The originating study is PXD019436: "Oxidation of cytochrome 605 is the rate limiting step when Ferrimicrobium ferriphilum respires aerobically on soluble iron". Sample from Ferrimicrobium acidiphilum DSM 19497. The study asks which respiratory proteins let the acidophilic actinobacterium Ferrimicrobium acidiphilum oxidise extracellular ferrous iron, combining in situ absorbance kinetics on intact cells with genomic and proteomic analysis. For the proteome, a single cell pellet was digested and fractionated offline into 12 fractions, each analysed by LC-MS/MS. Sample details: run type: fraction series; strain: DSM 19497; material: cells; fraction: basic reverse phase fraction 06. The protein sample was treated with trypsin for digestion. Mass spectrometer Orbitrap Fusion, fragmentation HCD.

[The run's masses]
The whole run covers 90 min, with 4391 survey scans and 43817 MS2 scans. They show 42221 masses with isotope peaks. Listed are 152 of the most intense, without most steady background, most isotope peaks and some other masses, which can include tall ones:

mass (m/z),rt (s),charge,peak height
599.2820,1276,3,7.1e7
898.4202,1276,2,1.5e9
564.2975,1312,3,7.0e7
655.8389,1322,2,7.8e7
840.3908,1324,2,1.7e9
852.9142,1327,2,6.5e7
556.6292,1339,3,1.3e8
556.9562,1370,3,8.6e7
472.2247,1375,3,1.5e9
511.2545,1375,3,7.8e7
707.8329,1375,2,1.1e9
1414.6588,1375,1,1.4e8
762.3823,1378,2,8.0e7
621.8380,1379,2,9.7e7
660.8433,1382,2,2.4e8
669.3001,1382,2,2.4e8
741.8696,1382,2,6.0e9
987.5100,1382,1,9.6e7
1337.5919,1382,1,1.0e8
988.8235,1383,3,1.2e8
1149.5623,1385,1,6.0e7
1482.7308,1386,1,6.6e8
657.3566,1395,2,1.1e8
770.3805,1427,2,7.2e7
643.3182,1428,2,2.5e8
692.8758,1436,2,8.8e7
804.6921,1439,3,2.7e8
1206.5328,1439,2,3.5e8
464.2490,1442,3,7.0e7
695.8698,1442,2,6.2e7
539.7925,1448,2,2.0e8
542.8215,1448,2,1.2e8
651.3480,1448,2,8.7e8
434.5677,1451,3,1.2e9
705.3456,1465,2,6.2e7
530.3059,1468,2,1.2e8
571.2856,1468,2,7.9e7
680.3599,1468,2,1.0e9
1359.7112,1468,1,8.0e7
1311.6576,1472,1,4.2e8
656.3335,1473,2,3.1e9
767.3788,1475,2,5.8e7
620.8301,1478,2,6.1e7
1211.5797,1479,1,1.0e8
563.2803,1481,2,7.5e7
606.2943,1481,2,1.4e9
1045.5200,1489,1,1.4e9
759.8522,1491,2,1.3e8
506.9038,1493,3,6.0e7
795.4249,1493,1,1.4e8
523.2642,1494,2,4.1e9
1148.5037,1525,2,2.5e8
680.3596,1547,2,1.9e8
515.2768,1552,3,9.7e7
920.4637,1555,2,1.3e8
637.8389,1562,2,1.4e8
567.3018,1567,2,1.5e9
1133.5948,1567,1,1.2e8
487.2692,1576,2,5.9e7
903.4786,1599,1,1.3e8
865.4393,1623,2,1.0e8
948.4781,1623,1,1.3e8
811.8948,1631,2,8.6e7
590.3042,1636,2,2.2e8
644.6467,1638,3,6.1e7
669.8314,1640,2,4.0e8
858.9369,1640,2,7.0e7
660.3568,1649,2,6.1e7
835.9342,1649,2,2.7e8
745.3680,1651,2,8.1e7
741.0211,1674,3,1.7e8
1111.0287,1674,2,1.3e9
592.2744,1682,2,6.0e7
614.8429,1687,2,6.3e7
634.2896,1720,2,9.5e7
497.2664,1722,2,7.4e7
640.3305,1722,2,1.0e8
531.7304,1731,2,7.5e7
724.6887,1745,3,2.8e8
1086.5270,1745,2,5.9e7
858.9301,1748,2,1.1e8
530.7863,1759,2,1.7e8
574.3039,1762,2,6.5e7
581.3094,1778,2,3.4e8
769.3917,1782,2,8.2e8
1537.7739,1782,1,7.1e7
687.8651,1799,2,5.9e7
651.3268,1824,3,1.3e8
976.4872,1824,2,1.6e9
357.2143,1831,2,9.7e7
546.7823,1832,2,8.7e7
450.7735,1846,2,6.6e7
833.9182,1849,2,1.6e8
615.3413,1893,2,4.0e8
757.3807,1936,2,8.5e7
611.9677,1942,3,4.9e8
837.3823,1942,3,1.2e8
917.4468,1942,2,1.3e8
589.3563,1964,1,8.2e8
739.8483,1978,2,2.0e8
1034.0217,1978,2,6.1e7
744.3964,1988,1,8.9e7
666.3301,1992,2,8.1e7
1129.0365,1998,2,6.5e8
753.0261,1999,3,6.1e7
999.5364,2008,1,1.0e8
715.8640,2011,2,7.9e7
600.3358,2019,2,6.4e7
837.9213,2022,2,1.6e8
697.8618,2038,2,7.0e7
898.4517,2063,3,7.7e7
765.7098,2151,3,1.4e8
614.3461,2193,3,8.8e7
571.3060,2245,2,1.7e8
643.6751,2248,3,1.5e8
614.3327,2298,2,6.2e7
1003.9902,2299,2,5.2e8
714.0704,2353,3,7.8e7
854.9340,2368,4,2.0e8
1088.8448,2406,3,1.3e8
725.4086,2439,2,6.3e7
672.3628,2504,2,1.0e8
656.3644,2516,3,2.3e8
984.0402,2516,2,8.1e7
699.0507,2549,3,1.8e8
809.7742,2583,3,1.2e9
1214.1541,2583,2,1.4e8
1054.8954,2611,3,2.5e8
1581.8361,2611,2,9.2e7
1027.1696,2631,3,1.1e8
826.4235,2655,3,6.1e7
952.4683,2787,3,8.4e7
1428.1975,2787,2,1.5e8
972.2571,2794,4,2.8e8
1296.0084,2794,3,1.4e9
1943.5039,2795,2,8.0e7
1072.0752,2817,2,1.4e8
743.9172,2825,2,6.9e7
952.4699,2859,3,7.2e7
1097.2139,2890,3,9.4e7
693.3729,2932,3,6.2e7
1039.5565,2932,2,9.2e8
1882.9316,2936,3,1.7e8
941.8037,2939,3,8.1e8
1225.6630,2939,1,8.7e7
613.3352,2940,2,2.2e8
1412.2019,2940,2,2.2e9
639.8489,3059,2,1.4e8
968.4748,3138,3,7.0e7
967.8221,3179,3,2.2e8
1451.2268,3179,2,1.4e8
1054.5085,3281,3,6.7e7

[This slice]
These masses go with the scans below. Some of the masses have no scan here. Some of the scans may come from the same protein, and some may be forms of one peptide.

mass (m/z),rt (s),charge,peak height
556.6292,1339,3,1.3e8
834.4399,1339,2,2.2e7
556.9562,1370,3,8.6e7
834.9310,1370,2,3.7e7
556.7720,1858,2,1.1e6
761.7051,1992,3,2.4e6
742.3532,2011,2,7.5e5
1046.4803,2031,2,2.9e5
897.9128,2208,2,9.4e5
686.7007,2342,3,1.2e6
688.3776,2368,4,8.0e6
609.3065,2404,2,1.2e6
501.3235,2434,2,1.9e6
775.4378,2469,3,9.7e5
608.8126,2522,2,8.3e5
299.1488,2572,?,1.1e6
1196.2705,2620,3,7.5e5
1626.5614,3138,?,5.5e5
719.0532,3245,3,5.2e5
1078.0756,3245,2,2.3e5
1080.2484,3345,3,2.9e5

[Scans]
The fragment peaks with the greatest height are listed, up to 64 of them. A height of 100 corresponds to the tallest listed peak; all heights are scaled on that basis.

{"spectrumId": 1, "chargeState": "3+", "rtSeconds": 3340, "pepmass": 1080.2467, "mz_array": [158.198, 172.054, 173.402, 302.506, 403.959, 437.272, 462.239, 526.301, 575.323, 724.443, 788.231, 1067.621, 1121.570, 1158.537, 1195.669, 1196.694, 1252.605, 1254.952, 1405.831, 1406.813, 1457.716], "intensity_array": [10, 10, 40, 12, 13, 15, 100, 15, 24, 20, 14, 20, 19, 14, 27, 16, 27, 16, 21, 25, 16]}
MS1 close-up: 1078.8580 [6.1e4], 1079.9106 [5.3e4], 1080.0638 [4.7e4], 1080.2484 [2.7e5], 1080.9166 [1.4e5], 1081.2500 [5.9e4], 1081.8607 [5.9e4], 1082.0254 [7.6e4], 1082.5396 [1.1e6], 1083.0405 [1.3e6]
Peptide matches: unidentified

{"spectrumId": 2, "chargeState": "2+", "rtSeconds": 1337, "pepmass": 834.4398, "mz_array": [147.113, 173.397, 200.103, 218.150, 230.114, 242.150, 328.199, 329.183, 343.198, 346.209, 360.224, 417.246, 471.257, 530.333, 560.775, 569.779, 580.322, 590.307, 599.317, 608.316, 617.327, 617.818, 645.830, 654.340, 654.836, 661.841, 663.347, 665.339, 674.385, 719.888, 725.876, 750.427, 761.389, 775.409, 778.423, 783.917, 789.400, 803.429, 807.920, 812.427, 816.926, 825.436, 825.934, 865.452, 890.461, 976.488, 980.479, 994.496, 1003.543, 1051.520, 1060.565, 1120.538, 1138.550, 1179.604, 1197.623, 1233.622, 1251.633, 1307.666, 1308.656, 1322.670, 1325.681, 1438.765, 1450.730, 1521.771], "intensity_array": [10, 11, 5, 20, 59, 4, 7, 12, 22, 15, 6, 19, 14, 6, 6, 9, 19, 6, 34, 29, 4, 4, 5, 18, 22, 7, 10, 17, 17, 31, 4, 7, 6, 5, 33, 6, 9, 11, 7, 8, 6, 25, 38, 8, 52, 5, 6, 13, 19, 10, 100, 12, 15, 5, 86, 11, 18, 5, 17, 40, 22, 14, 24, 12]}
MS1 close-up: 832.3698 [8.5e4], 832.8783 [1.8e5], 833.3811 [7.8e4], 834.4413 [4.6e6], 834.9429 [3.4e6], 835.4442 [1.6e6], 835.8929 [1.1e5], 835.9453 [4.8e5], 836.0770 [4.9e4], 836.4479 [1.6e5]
Peptide matches:
- TQIQHGISEGSLAQAK [99%]
Assignments: 147.113 (y1), 218.150 (y2), 346.209 (y3), 417.246 (y4), 530.333 (y5), 674.385 (y7), 803.429 (y8), 890.461 (y9), 1003.543 (y10), 1060.565 (y11), 1197.623 (y12), 599.317 (y12²⁺), 1325.681 (y13), 663.347 (y13²⁺), 1438.765 (y14), 719.888 (y14²⁺), 783.917 (y15²⁺), 230.114 (b2), 343.198 (b3), 471.257 (b4), 608.316 (b5), 665.339 (b6), 778.423 (b7), 865.452 (b8), 994.496 (b9), 1051.520 (b10), 1138.550 (b11), 569.779 (b11²⁺), 1251.633 (b12), 1322.670 (b13), 661.841 (b13²⁺), 1450.730 (b14), 725.876 (b14²⁺), 1521.771 (b15), 761.389 (b15²⁺), 328.199 (y3-H2O), 329.183 (y3-NH3), 1179.604 (y12-H2O), 1307.666 (y13-H2O), 1308.656 (y13-NH3), 654.340 (y13-H2O²⁺), 654.836 (y13-NH3²⁺), 775.409 (y15-NH3²⁺), 590.307 (b5-H2O), 976.488 (b9-H2O), 1120.538 (b11-H2O), 560.775 (b11-H2O²⁺), 1233.622 (b12-H2O), 580.322 (a5), 750.427 (a7), 825.436 (precursor-H2O²⁺), 825.934 (precursor-NH3²⁺), 200.103 (int AQ), 242.150 (int QI)

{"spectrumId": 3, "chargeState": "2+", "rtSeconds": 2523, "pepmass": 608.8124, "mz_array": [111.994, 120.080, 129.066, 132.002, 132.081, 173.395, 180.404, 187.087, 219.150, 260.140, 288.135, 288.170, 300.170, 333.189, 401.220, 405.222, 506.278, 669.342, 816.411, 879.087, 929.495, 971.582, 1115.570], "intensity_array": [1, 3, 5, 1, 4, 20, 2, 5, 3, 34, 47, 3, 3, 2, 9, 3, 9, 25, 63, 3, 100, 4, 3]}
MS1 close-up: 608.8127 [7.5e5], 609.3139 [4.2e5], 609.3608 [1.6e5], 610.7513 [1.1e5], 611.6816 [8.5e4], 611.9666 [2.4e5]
Peptide matches:
- TWLFYTMVR [99%]
Assignments: 506.278 (y4), 669.342 (y5), 816.411 (y6), 929.495 (y7), 1115.570 (y8), 288.135 (b2), 401.220 (b3), 260.140 (a2), 300.170 (int WL), 120.080 (immonium F)

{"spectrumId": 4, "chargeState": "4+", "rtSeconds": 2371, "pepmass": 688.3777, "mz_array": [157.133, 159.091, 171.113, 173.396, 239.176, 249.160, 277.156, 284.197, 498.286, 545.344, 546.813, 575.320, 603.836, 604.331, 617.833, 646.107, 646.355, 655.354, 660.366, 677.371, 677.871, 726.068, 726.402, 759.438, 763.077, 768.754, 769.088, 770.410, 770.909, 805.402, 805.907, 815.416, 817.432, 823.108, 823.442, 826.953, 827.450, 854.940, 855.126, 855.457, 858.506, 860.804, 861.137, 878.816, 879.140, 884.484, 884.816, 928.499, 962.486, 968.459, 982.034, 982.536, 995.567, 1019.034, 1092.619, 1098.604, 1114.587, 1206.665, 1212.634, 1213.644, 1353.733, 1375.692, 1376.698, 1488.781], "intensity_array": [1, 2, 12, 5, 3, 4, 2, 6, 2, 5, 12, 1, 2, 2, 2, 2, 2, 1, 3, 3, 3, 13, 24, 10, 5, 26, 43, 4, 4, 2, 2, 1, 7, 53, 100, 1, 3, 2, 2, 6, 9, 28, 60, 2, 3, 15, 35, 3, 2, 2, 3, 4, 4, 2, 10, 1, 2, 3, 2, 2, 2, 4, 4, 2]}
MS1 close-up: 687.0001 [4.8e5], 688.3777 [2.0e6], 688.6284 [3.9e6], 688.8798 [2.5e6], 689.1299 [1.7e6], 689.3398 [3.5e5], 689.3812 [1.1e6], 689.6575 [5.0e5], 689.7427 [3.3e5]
Peptide matches:
- VAIYQGRPGGVLWFNPHVVDLTGVR [99%]
Assignments: 545.344 (y5), 660.366 (y6), 759.438 (y7), 858.506 (y8), 995.567 (y9), 498.286 (y9²⁺), 1092.619 (y10), 546.813 (y10²⁺), 1206.665 (y11), 603.836 (y11²⁺), 1353.733 (y12), 677.371 (y12²⁺), 770.410 (y13²⁺), 826.953 (y14²⁺), 982.034 (y18²⁺), 726.068 (y20³⁺), 768.754 (y21³⁺), 823.108 (y22³⁺), 860.804 (y23³⁺), 884.484 (y24³⁺), 171.113 (b2), 284.197 (b3), 575.320 (b5), 1098.604 (b11), 159.091 (immonium W), 677.871 (y12²⁺ M+1), 726.402 (y20³⁺ M+1), 769.088 (y21³⁺ M+1), 770.909 (y13²⁺ M+1), 823.442 (y22³⁺ M+1), 861.137 (y23³⁺ M+1), 884.816 (y24³⁺ M+1), 982.536 (y18²⁺ M+1)

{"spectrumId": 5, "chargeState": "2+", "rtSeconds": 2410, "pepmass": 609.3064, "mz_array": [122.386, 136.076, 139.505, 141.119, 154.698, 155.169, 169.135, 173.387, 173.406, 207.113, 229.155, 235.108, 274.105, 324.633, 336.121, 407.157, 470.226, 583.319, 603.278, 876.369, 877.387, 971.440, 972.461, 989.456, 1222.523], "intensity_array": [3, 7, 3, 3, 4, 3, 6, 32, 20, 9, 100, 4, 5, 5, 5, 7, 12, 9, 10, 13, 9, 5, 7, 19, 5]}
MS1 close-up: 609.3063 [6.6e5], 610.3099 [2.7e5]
Peptide matches:
- AYGDPVGTDLPL [90%]
Assignments: 229.155 (y2), 235.108 (b2), 407.157 (b4), 603.278 (b6), 876.369 (b9), 989.456 (b10), 971.440 (b10-H2O), 207.113 (a2), 274.105 (int GTD), 336.121 (int YGD), 470.226 (int PVGTD), 136.076 (immonium Y)

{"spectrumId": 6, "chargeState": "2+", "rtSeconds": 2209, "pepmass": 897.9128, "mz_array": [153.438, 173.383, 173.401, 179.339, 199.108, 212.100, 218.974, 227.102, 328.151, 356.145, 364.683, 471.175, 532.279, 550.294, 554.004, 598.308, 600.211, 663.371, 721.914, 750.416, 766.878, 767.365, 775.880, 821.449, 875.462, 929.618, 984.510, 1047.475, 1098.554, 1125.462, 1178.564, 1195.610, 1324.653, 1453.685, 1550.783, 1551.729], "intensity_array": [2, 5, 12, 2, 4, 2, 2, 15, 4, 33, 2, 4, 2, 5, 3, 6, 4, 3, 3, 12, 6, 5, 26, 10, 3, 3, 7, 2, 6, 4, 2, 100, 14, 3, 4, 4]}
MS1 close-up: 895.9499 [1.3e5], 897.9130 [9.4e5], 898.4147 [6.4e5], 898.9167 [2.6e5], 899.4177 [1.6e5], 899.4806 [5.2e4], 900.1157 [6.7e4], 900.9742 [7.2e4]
Peptide matches:
- DEPEEPNYASIEVFR [99%]
Assignments: 550.294 (y4), 663.371 (y5), 750.416 (y6), 821.449 (y7), 984.510 (y8), 1098.554 (y9), 1195.610 (y10), 598.308 (y10²⁺), 1324.653 (y11), 1453.685 (y12), 775.880 (y13²⁺), 471.175 (b4), 600.211 (b5), 532.279 (y4-H2O), 1178.564 (y10-NH3), 766.878 (y13-H2O²⁺), 767.365 (y13-NH3²⁺), 199.108 (int EP-CO), 227.102 (int EP), 356.145 (int EPE)

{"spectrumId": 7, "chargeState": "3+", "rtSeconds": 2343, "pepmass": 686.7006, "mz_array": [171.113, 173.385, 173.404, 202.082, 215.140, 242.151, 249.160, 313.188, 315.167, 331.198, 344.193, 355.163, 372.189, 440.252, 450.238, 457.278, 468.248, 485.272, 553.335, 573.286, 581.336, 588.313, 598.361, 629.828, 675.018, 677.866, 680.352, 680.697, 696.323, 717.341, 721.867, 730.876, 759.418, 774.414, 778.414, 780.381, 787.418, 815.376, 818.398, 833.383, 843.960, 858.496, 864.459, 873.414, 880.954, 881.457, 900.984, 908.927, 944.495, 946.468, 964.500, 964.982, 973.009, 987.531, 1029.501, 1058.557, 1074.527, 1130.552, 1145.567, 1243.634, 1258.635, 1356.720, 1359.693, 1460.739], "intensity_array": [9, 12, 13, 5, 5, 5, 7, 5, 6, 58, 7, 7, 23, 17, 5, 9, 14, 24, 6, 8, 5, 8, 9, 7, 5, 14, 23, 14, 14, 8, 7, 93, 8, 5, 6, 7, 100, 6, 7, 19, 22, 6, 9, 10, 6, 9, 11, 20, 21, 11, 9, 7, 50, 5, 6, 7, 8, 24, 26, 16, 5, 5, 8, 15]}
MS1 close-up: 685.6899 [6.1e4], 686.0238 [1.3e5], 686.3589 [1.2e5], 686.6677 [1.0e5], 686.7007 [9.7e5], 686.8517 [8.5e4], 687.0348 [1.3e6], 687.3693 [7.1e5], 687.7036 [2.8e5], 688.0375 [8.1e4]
Peptide matches:
- IGSNLITTLAQLHSYDPSK [99%]
Assignments: 331.198 (y3), 696.323 (y6), 833.383 (y7), 946.468 (y8), 1074.527 (y9), 1145.567 (y10), 573.286 (y10²⁺), 629.828 (y11²⁺), 1359.693 (y12), 680.352 (y12²⁺), 1460.739 (y13), 730.876 (y13²⁺), 787.418 (y14²⁺), 843.960 (y15²⁺), 900.984 (y16²⁺), 944.495 (y17²⁺), 973.009 (y18²⁺), 171.113 (b2), 372.189 (b4), 485.272 (b5), 598.361 (b6), 864.459 (b16²⁺), 313.188 (y3-H2O), 815.376 (y7-H2O), 721.867 (y13-H2O²⁺), 778.414 (y14-H2O²⁺), 964.500 (y18-NH3²⁺), 355.163 (b4-NH3), 468.248 (b5-NH3), 581.336 (b6-NH3), 344.193 (a4), 457.278 (a5), 680.697 (precursor-H2O³⁺), 202.082 (int SN), 215.140 (int IT), 242.151 (int QL), 315.167 (int SNL)

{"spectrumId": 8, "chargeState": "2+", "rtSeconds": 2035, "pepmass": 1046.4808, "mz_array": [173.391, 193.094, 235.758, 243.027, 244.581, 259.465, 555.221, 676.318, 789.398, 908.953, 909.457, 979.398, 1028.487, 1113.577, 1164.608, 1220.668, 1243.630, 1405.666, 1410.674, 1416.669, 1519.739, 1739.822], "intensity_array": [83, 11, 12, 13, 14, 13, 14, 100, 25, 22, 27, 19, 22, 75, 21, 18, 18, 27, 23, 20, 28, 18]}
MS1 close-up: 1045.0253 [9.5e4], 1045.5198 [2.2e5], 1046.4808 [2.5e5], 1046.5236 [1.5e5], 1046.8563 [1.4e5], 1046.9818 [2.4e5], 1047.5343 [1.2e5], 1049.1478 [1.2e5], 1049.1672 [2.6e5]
Peptide matches:
- C[Carbamidomethyl]DPSLNYEPNLIPDTESK [90%]
Assignments: 676.318 (y6), 789.398 (y7), 1113.577 (y10), 1405.666 (y12), 1519.739 (y13), 908.953 (y16²⁺), 979.398 (b8), 1416.669 (b12), 555.221 (b5-H2O), 909.457 (y16²⁺ M+1)

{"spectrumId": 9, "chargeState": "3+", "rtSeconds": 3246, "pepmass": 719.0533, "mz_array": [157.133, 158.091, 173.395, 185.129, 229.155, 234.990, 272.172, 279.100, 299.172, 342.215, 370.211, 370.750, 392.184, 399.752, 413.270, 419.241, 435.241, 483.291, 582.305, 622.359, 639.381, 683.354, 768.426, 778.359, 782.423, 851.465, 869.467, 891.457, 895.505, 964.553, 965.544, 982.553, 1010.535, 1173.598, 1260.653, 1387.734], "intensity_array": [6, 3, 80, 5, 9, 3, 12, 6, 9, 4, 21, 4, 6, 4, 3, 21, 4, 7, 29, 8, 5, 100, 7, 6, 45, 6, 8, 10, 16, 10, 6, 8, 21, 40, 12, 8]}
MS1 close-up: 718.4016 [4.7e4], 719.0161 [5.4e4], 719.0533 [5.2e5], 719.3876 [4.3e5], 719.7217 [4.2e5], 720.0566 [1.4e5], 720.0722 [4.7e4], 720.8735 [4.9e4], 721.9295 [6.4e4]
Peptide matches:
- ALNALGVETIYDLVTYFPR [99%]
Assignments: 272.172 (y2), 419.241 (y3), 582.305 (y4), 683.354 (y5), 782.423 (y6), 895.505 (y7), 1010.535 (y8), 1173.598 (y9), 1387.734 (y11), 185.129 (b2), 299.172 (b3), 370.211 (b4), 483.291 (b5), 639.381 (b7), 768.426 (b8), 869.467 (b9), 982.553 (b10), 1260.653 (b12), 158.091 (y1-NH3), 622.359 (b7-NH3), 851.465 (b9-H2O), 964.553 (b10-H2O), 965.544 (b10-NH3), 157.133 (a2), 342.215 (a4), 279.100 (int YD), 392.184 (int IYD)

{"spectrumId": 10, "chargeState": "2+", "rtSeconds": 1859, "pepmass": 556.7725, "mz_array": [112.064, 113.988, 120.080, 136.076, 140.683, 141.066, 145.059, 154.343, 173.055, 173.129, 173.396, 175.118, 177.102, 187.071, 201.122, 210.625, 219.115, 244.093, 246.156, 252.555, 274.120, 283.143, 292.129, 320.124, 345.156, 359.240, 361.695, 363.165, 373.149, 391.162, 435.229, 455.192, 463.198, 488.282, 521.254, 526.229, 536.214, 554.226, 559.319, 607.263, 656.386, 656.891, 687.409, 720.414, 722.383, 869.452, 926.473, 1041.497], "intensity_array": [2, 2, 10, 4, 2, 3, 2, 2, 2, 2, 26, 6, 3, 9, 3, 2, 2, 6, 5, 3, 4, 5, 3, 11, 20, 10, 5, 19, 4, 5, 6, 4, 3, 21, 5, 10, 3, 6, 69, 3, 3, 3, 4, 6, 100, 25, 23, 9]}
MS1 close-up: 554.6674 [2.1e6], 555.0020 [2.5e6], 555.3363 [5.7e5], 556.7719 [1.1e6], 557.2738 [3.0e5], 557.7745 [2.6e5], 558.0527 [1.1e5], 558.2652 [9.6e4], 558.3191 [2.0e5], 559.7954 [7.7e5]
Peptide matches:
- AN[Deamidated]GFYAEIAR [99%]
Assignments: 175.118 (y1), 246.156 (y2), 359.240 (y3), 488.282 (y4), 559.319 (y5), 722.383 (y6), 361.695 (y6²⁺), 869.452 (y7), 435.229 (y7²⁺), 926.473 (y8), 1041.497 (y9), 521.254 (y9²⁺), 187.071 (b2), 244.093 (b3), 391.162 (b4), 554.226 (b5), 373.149 (b4-H2O), 536.214 (b5-H2O), 363.165 (a4), 526.229 (a5), 145.059 (int N[Deamidated]G-CO), 173.055 (int N[Deamidated]G), 320.124 (int N[Deamidated]GF), 120.080 (immonium F), 136.076 (immonium Y)

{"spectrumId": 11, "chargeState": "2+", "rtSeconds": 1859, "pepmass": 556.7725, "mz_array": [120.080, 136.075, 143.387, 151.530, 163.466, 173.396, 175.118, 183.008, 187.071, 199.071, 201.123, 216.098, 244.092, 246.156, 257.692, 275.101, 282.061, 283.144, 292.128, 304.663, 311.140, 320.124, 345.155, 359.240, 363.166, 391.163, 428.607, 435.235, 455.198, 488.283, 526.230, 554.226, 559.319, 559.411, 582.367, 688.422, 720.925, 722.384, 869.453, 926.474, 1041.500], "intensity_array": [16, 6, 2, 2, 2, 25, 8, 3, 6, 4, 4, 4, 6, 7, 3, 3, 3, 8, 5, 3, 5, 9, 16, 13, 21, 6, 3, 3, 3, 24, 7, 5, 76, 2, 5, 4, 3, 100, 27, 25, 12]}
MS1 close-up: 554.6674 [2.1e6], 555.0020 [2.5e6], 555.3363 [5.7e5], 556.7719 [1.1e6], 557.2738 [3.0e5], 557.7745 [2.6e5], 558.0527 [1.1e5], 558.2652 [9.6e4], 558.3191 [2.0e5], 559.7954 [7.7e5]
The same precursor as scan 10 and at about the same time. Shared peaks include scan 10's y2, y3, y4, y5, y6, y7, y8 and y9.
Peptide matches:
- AN[Deamidated]GFYAEIAR [99%]
Assignments: 175.118 (y1), 246.156 (y2), 359.240 (y3), 488.283 (y4), 559.319 (y5), 722.384 (y6), 869.453 (y7), 926.474 (y8), 1041.500 (y9), 187.071 (b2), 244.092 (b3), 391.163 (b4), 554.226 (b5), 216.098 (a3), 363.166 (a4), 526.230 (a5), 283.144 (int FY-CO), 311.140 (int FY), 320.124 (int N[Deamidated]GF), 120.080 (immonium F), 136.075 (immonium Y)

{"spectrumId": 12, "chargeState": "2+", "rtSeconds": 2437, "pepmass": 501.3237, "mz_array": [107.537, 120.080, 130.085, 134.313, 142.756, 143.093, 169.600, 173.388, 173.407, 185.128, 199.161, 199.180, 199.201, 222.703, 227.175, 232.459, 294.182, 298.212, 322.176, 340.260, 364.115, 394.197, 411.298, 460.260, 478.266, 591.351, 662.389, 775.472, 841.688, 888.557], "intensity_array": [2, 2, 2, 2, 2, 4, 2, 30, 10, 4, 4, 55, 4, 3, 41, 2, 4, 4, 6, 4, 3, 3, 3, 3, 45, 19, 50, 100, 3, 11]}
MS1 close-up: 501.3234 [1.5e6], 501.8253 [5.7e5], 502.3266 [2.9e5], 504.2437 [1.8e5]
Peptide matches:
- LLIALPSFK [99%]
Assignments: 294.182 (y2), 478.266 (y4), 591.351 (y5), 662.389 (y6), 775.472 (y7), 888.557 (y8), 227.175 (b2), 340.260 (b3), 411.298 (b4), 130.085 (y1-NH3), 460.260 (y4-H2O), 199.180 (a2), 185.128 (int IA), 298.212 (int LIA), 120.080 (immonium F)

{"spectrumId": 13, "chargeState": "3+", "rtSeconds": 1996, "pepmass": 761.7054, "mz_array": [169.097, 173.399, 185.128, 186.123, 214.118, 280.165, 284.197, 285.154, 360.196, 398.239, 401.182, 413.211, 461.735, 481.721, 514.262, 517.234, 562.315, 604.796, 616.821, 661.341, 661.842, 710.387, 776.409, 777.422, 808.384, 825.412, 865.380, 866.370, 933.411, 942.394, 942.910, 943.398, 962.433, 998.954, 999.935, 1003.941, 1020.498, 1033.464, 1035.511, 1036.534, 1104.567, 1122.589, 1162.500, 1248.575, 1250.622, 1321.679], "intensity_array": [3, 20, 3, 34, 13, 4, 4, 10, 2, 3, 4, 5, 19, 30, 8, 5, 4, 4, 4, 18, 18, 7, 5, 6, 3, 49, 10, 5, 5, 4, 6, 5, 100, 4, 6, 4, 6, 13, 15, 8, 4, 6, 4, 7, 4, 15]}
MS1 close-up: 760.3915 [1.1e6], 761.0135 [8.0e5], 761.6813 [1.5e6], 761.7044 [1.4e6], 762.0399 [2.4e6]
Peptide matches:
- REDLPVDPLSQAPGGFDEGQR [99%]
Assignments: 360.196 (y3), 865.380 (y8), 962.433 (y9), 481.721 (y9²⁺), 1033.464 (y10), 517.234 (y10²⁺), 1248.575 (y12), 401.182 (b3), 514.262 (b4), 710.387 (b6), 825.412 (b7), 413.211 (b7²⁺), 461.735 (b8²⁺), 1122.589 (b10), 1250.622 (b11), 1321.679 (b12), 661.341 (b12²⁺), 808.384 (b7-NH3), 1104.567 (b10-H2O), 616.821 (b11-H2O²⁺), 169.097 (int AP), 661.842 (b12²⁺ M+1)

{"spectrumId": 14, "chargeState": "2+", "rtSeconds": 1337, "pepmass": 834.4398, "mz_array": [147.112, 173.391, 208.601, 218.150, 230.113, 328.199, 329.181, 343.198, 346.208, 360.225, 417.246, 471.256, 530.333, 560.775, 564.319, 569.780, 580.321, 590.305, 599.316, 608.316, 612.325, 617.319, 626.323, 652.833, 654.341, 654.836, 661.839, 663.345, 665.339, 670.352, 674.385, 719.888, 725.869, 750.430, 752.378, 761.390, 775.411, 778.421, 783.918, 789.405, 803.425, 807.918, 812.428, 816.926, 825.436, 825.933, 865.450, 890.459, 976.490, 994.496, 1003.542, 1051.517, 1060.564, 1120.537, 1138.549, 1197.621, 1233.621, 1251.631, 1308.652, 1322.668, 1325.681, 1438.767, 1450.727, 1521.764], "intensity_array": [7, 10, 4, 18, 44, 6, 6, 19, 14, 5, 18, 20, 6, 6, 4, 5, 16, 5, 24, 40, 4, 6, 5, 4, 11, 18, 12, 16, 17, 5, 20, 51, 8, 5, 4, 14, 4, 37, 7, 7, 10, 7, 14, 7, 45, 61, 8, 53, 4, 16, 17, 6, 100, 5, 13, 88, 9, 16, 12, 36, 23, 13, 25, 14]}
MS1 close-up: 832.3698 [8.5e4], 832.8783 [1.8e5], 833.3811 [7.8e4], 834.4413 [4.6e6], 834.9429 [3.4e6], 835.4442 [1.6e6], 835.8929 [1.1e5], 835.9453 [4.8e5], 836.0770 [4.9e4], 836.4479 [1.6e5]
The same precursor as scan 2 and at about the same time. The peaks in common include that scan's y11, y12, y12²⁺, y13, y13²⁺, y14, y14²⁺ and y15²⁺.
Peptide matches:
- TQIQHGISEGSLAQAK [99%]
Assignments: 147.112 (y1), 218.150 (y2), 346.208 (y3), 417.246 (y4), 530.333 (y5), 674.385 (y7), 803.425 (y8), 890.459 (y9), 1003.542 (y10), 1060.564 (y11), 1197.621 (y12), 599.316 (y12²⁺), 1325.681 (y13), 663.345 (y13²⁺), 1438.767 (y14), 719.888 (y14²⁺), 783.918 (y15²⁺), 230.113 (b2), 343.198 (b3), 471.256 (b4), 608.316 (b5), 665.339 (b6), 778.421 (b7), 865.450 (b8), 994.496 (b9), 1051.517 (b10), 1138.549 (b11), 569.780 (b11²⁺), 1251.631 (b12), 626.323 (b12²⁺), 1322.668 (b13), 661.839 (b13²⁺), 1450.727 (b14), 725.869 (b14²⁺), 1521.764 (b15), 761.390 (b15²⁺), 328.199 (y3-H2O), 329.181 (y3-NH3), 1308.652 (y13-NH3), 654.341 (y13-H2O²⁺), 654.836 (y13-NH3²⁺), 590.305 (b5-H2O), 976.490 (b9-H2O), 1120.537 (b11-H2O), 560.775 (b11-H2O²⁺), 1233.621 (b12-H2O), 617.319 (b12-H2O²⁺), 652.833 (b13-H2O²⁺), 752.378 (b15-H2O²⁺), 580.321 (a5), 750.430 (a7), 825.436 (precursor-H2O²⁺), 825.933 (precursor-NH3²⁺)

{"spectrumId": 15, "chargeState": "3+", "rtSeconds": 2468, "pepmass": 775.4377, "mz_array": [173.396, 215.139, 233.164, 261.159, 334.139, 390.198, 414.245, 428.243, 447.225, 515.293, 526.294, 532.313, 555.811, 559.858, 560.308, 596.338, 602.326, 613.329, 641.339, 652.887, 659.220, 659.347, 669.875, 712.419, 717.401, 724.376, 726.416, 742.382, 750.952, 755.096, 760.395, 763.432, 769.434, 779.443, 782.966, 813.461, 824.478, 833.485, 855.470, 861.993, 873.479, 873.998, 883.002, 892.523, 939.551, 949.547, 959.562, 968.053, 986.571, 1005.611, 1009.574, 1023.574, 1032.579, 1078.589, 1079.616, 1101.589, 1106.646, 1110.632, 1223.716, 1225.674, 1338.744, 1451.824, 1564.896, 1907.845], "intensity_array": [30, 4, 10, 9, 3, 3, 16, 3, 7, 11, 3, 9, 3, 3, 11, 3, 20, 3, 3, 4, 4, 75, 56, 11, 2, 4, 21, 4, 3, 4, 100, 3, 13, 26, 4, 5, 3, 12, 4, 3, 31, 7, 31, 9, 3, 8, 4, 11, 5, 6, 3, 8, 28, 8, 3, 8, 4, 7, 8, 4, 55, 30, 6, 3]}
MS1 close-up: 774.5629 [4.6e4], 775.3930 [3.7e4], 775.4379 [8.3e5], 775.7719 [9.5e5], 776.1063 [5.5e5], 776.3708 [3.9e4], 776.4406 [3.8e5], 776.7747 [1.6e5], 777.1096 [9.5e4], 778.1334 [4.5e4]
Peptide matches:
- LFEGLPRPVTIDILTGSTPAAR [99%]
Assignments: 414.245 (y4), 515.293 (y5), 602.326 (y6), 659.347 (y7), 760.395 (y8), 873.479 (y9), 986.571 (y10), 1101.589 (y11), 883.002 (y17²⁺), 939.551 (y18²⁺), 968.053 (y19²⁺), 1032.579 (y20²⁺), 261.159 (b2), 390.198 (b3), 447.225 (b4), 560.308 (b5), 813.461 (b7), 1009.574 (b9), 1110.632 (b10), 1223.716 (b11), 1338.744 (b12), 669.875 (b12²⁺), 1451.824 (b13), 726.416 (b13²⁺), 1564.896 (b14), 782.966 (b14²⁺), 833.485 (b15²⁺), 861.993 (b16²⁺), 641.339 (y7-H2O), 742.382 (y8-H2O), 855.470 (y9-H2O), 873.998 (y17-H2O²⁺), 1023.574 (y20-H2O²⁺), 824.478 (b15-H2O²⁺), 233.164 (a2), 532.313 (a5), 769.434 (precursor-H2O³⁺), 215.139 (int TI), 334.139 (int FEG)

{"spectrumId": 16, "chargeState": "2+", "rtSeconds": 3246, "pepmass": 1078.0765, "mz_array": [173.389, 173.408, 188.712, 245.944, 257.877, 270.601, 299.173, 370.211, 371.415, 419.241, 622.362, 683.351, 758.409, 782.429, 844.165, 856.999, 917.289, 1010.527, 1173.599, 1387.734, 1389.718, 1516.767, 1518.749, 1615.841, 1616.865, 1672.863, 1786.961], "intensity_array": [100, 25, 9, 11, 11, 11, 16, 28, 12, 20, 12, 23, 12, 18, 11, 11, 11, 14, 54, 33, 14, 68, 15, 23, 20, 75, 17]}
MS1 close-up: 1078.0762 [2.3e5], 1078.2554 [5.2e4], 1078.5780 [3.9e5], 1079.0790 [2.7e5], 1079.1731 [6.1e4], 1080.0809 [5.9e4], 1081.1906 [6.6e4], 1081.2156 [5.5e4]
Same neutral mass as scan 9, in a different charge state and at about the same time. Recurring here: that scan's b3, b4, y3, y5, y6, y8, y9 and y11.
Peptide matches:
- ALNALGVETIYDLVTYFPR [99%]
Assignments: 419.241 (y3), 683.351 (y5), 782.429 (y6), 1010.527 (y8), 1173.599 (y9), 1387.734 (y11), 1516.767 (y12), 1615.841 (y13), 1672.863 (y14), 299.173 (b3), 370.211 (b4), 622.362 (b7-NH3)

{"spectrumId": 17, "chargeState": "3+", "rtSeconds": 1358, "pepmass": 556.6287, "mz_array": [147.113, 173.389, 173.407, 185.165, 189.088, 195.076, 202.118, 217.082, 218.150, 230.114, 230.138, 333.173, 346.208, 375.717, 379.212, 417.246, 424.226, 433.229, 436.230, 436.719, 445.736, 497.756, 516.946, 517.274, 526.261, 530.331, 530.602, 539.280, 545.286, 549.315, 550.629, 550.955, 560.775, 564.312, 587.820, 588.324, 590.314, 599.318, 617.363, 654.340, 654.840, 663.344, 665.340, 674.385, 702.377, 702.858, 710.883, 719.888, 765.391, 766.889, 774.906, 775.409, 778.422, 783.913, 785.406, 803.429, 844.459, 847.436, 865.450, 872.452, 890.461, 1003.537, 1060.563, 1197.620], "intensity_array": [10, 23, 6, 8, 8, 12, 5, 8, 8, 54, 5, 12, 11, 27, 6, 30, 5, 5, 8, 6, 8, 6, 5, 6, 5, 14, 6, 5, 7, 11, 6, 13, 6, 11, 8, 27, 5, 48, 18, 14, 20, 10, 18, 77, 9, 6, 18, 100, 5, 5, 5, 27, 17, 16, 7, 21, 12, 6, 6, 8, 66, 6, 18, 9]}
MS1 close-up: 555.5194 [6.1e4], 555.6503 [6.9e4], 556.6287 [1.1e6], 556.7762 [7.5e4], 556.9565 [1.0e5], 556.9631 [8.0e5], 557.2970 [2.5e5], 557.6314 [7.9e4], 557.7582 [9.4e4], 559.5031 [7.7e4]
Same neutral mass as scan 2, in a different charge state and at about the same time. Recurring here: scan 2's y9, y10, y11, y12, y12²⁺, y13²⁺, y14²⁺ and y15²⁺.
Peptide matches:
- TQIQHGISEGSLAQAK [99%]
Assignments: 147.113 (y1), 218.150 (y2), 346.208 (y3), 417.246 (y4), 530.331 (y5), 617.363 (y6), 674.385 (y7), 803.429 (y8), 890.461 (y9), 445.736 (y9²⁺), 1003.537 (y10), 1060.563 (y11), 1197.620 (y12), 599.318 (y12²⁺), 663.344 (y13²⁺), 719.888 (y14²⁺), 783.913 (y15²⁺), 230.114 (b2), 665.340 (b6), 333.173 (b6²⁺), 778.422 (b7), 865.450 (b8), 433.229 (b8²⁺), 497.756 (b9²⁺), 526.261 (b10²⁺), 785.406 (y8-H2O), 872.452 (y9-H2O), 654.340 (y13-H2O²⁺), 654.840 (y13-NH3²⁺), 710.883 (y14-H2O²⁺), 774.906 (y15-H2O²⁺), 775.409 (y15-NH3²⁺), 590.314 (b5-H2O), 847.436 (b8-H2O), 424.226 (b8-H2O²⁺), 560.775 (b11-H2O²⁺), 202.118 (a2), 550.629 (precursor-H2O³⁺), 550.955 (precursor-NH3³⁺), 189.088 (int SE-CO), 217.082 (int SE), 379.212 (int IQH), 436.230 (int IQHG)

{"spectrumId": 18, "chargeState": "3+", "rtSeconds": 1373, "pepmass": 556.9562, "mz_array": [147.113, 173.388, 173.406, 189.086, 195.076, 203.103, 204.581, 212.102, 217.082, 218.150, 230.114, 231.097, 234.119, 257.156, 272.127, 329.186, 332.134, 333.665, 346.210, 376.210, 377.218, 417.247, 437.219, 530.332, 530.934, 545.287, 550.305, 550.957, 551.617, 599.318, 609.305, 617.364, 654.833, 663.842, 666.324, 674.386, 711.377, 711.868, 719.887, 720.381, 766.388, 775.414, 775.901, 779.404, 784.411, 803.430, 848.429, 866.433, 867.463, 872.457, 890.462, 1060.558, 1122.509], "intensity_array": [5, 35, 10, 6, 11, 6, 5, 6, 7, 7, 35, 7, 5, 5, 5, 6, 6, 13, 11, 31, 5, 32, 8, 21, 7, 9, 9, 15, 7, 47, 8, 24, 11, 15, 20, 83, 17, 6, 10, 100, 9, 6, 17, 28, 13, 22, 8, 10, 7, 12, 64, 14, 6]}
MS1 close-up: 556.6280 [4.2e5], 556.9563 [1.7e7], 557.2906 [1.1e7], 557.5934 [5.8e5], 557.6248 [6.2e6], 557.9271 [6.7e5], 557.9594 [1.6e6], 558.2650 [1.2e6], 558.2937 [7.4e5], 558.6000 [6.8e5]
Compared with scan 2, the neutral mass is about 0.98 Da heavier. Shared peaks include that scan's y3, y4, y5, y7, y8, y9, y11 and y12²⁺. Moved by the same mass, divided by the ion's charge: that scan's b5 to 609.305, b6 to 666.324, b7 to 779.404, b8 to 866.433, y13²⁺ to 663.842.
Peptide matches:
- TQIQ[Deamidated]HGISEGSLAQAK [98%]
Assignments: 147.113 (y1), 218.150 (y2), 346.210 (y3), 417.247 (y4), 530.332 (y5), 617.364 (y6), 674.386 (y7), 803.430 (y8), 890.462 (y9), 1060.558 (y11), 599.318 (y12²⁺), 663.842 (y13²⁺), 720.381 (y14²⁺), 784.411 (y15²⁺), 230.114 (b2), 609.305 (b5), 666.324 (b6), 333.665 (b6²⁺), 779.404 (b7), 866.433 (b8), 329.186 (y3-NH3), 257.156 (y5-NH3²⁺), 872.457 (y9-H2O), 437.219 (y9-NH3²⁺), 654.833 (y13-H2O²⁺), 711.377 (y14-H2O²⁺), 711.868 (y14-NH3²⁺), 775.901 (y15-NH3²⁺), 212.102 (b2-H2O), 848.429 (b8-H2O), 1122.509 (b11-NH3), 550.957 (precursor-H2O³⁺), 189.086 (int SE-CO), 217.082 (int SE)

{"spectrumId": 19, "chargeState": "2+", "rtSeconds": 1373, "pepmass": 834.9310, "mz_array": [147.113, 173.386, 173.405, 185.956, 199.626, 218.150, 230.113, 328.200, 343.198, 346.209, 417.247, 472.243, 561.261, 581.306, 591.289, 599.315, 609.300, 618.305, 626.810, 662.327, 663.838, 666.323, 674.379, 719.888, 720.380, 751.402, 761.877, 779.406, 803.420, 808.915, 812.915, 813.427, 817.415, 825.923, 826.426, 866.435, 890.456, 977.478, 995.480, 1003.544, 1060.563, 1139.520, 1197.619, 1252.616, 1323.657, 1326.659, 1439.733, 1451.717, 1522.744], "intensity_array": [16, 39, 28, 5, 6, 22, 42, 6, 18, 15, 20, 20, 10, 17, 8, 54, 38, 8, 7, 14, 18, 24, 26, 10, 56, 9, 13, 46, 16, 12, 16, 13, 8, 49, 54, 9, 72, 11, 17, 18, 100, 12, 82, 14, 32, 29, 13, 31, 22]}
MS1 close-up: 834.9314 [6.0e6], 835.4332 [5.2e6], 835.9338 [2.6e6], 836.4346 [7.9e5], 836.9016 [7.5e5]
The same neutral mass as scan 18, at another charge and at about the same time. Shared peaks include that scan's y4, y7, y8, y9, y11, y12²⁺, y13²⁺ and y14²⁺.
Peptide matches:
- TQIQ[Deamidated]HGISEGSLAQAK [99%]
Assignments: 147.113 (y1), 218.150 (y2), 346.209 (y3), 417.247 (y4), 674.379 (y7), 803.420 (y8), 890.456 (y9), 1003.544 (y10), 1060.563 (y11), 1197.619 (y12), 599.315 (y12²⁺), 1326.659 (y13), 663.838 (y13²⁺), 1439.733 (y14), 720.380 (y14²⁺), 230.113 (b2), 343.198 (b3), 472.243 (b4), 609.300 (b5), 666.323 (b6), 779.406 (b7), 866.435 (b8), 995.480 (b9), 1139.520 (b11), 1252.616 (b12), 626.810 (b12²⁺), 1323.657 (b13), 662.327 (b13²⁺), 1451.717 (b14), 1522.744 (b15), 761.877 (b15²⁺), 328.200 (y3-H2O), 591.289 (b5-H2O), 977.478 (b9-H2O), 561.261 (b11-H2O²⁺), 618.305 (b12-NH3²⁺), 581.306 (a5), 825.923 (precursor-H2O²⁺), 826.426 (precursor-NH3²⁺)

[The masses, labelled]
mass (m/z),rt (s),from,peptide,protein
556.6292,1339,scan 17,TQIQHGISEGSLAQAK,stp2
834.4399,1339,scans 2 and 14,TQIQHGISEGSLAQAK,stp2
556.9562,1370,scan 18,TQIQ[Deamidated]HGISEGSLAQAK,stp2
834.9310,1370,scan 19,TQIQ[Deamidated]HGISEGSLAQAK,stp2
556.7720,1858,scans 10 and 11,AN[Deamidated]GFYAEIAR,valS
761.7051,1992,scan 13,REDLPVDPLSQAPGGFDEGQR,valS
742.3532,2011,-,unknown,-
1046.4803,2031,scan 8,C[Carbamidomethyl]DPSLNYEPNLIPDTESK,valS
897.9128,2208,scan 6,DEPEEPNYASIEVFR,valS
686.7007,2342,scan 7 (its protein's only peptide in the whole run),IGSNLITTLAQLHSYDPSK,Phosphotransferase enzyme family protein (A0A0D8FUK6) (rests on one peptide)
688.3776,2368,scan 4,VAIYQGRPGGVLWFNPHVVDLTGVR,stp2
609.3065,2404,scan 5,AYGDPVGTDLPL,valS
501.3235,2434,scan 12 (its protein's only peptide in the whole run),LLIALPSFK,hemY (rests on one peptide)
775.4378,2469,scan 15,LFEGLPRPVTIDILTGSTPAAR,recG
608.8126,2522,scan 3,TWLFYTMVR,valS
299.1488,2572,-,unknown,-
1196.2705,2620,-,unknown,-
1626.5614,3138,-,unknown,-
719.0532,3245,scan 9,ALNALGVETIYDLVTYFPR,recG
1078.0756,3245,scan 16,ALNALGVETIYDLVTYFPR,recG
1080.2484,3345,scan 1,unknown,-

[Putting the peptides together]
- Scans 2, 4, 14, 17, 18 and 19: 2 peptides of Serine/threonine phosphatase stp (stp2, A0A0D8FTE3). These scans cover residues 322-346 and 356-371 of its 392 residues.
- Scans 3, 5, 6, 8, 10, 11 and 13: 6 peptides of Valine--tRNA ligase (valS, A0A0D8FVX9). These scans cover residues 102-119, 338-347, 470-490, 544-552, 707-718 and 786-800 of its 873 residues.
- Scans 9, 15 and 16: 2 peptides of ATP-dependent DNA helicase RecG (recG, A0A0D8FYG0). These scans cover residues 28-46 and 357-378 of its 720 residues.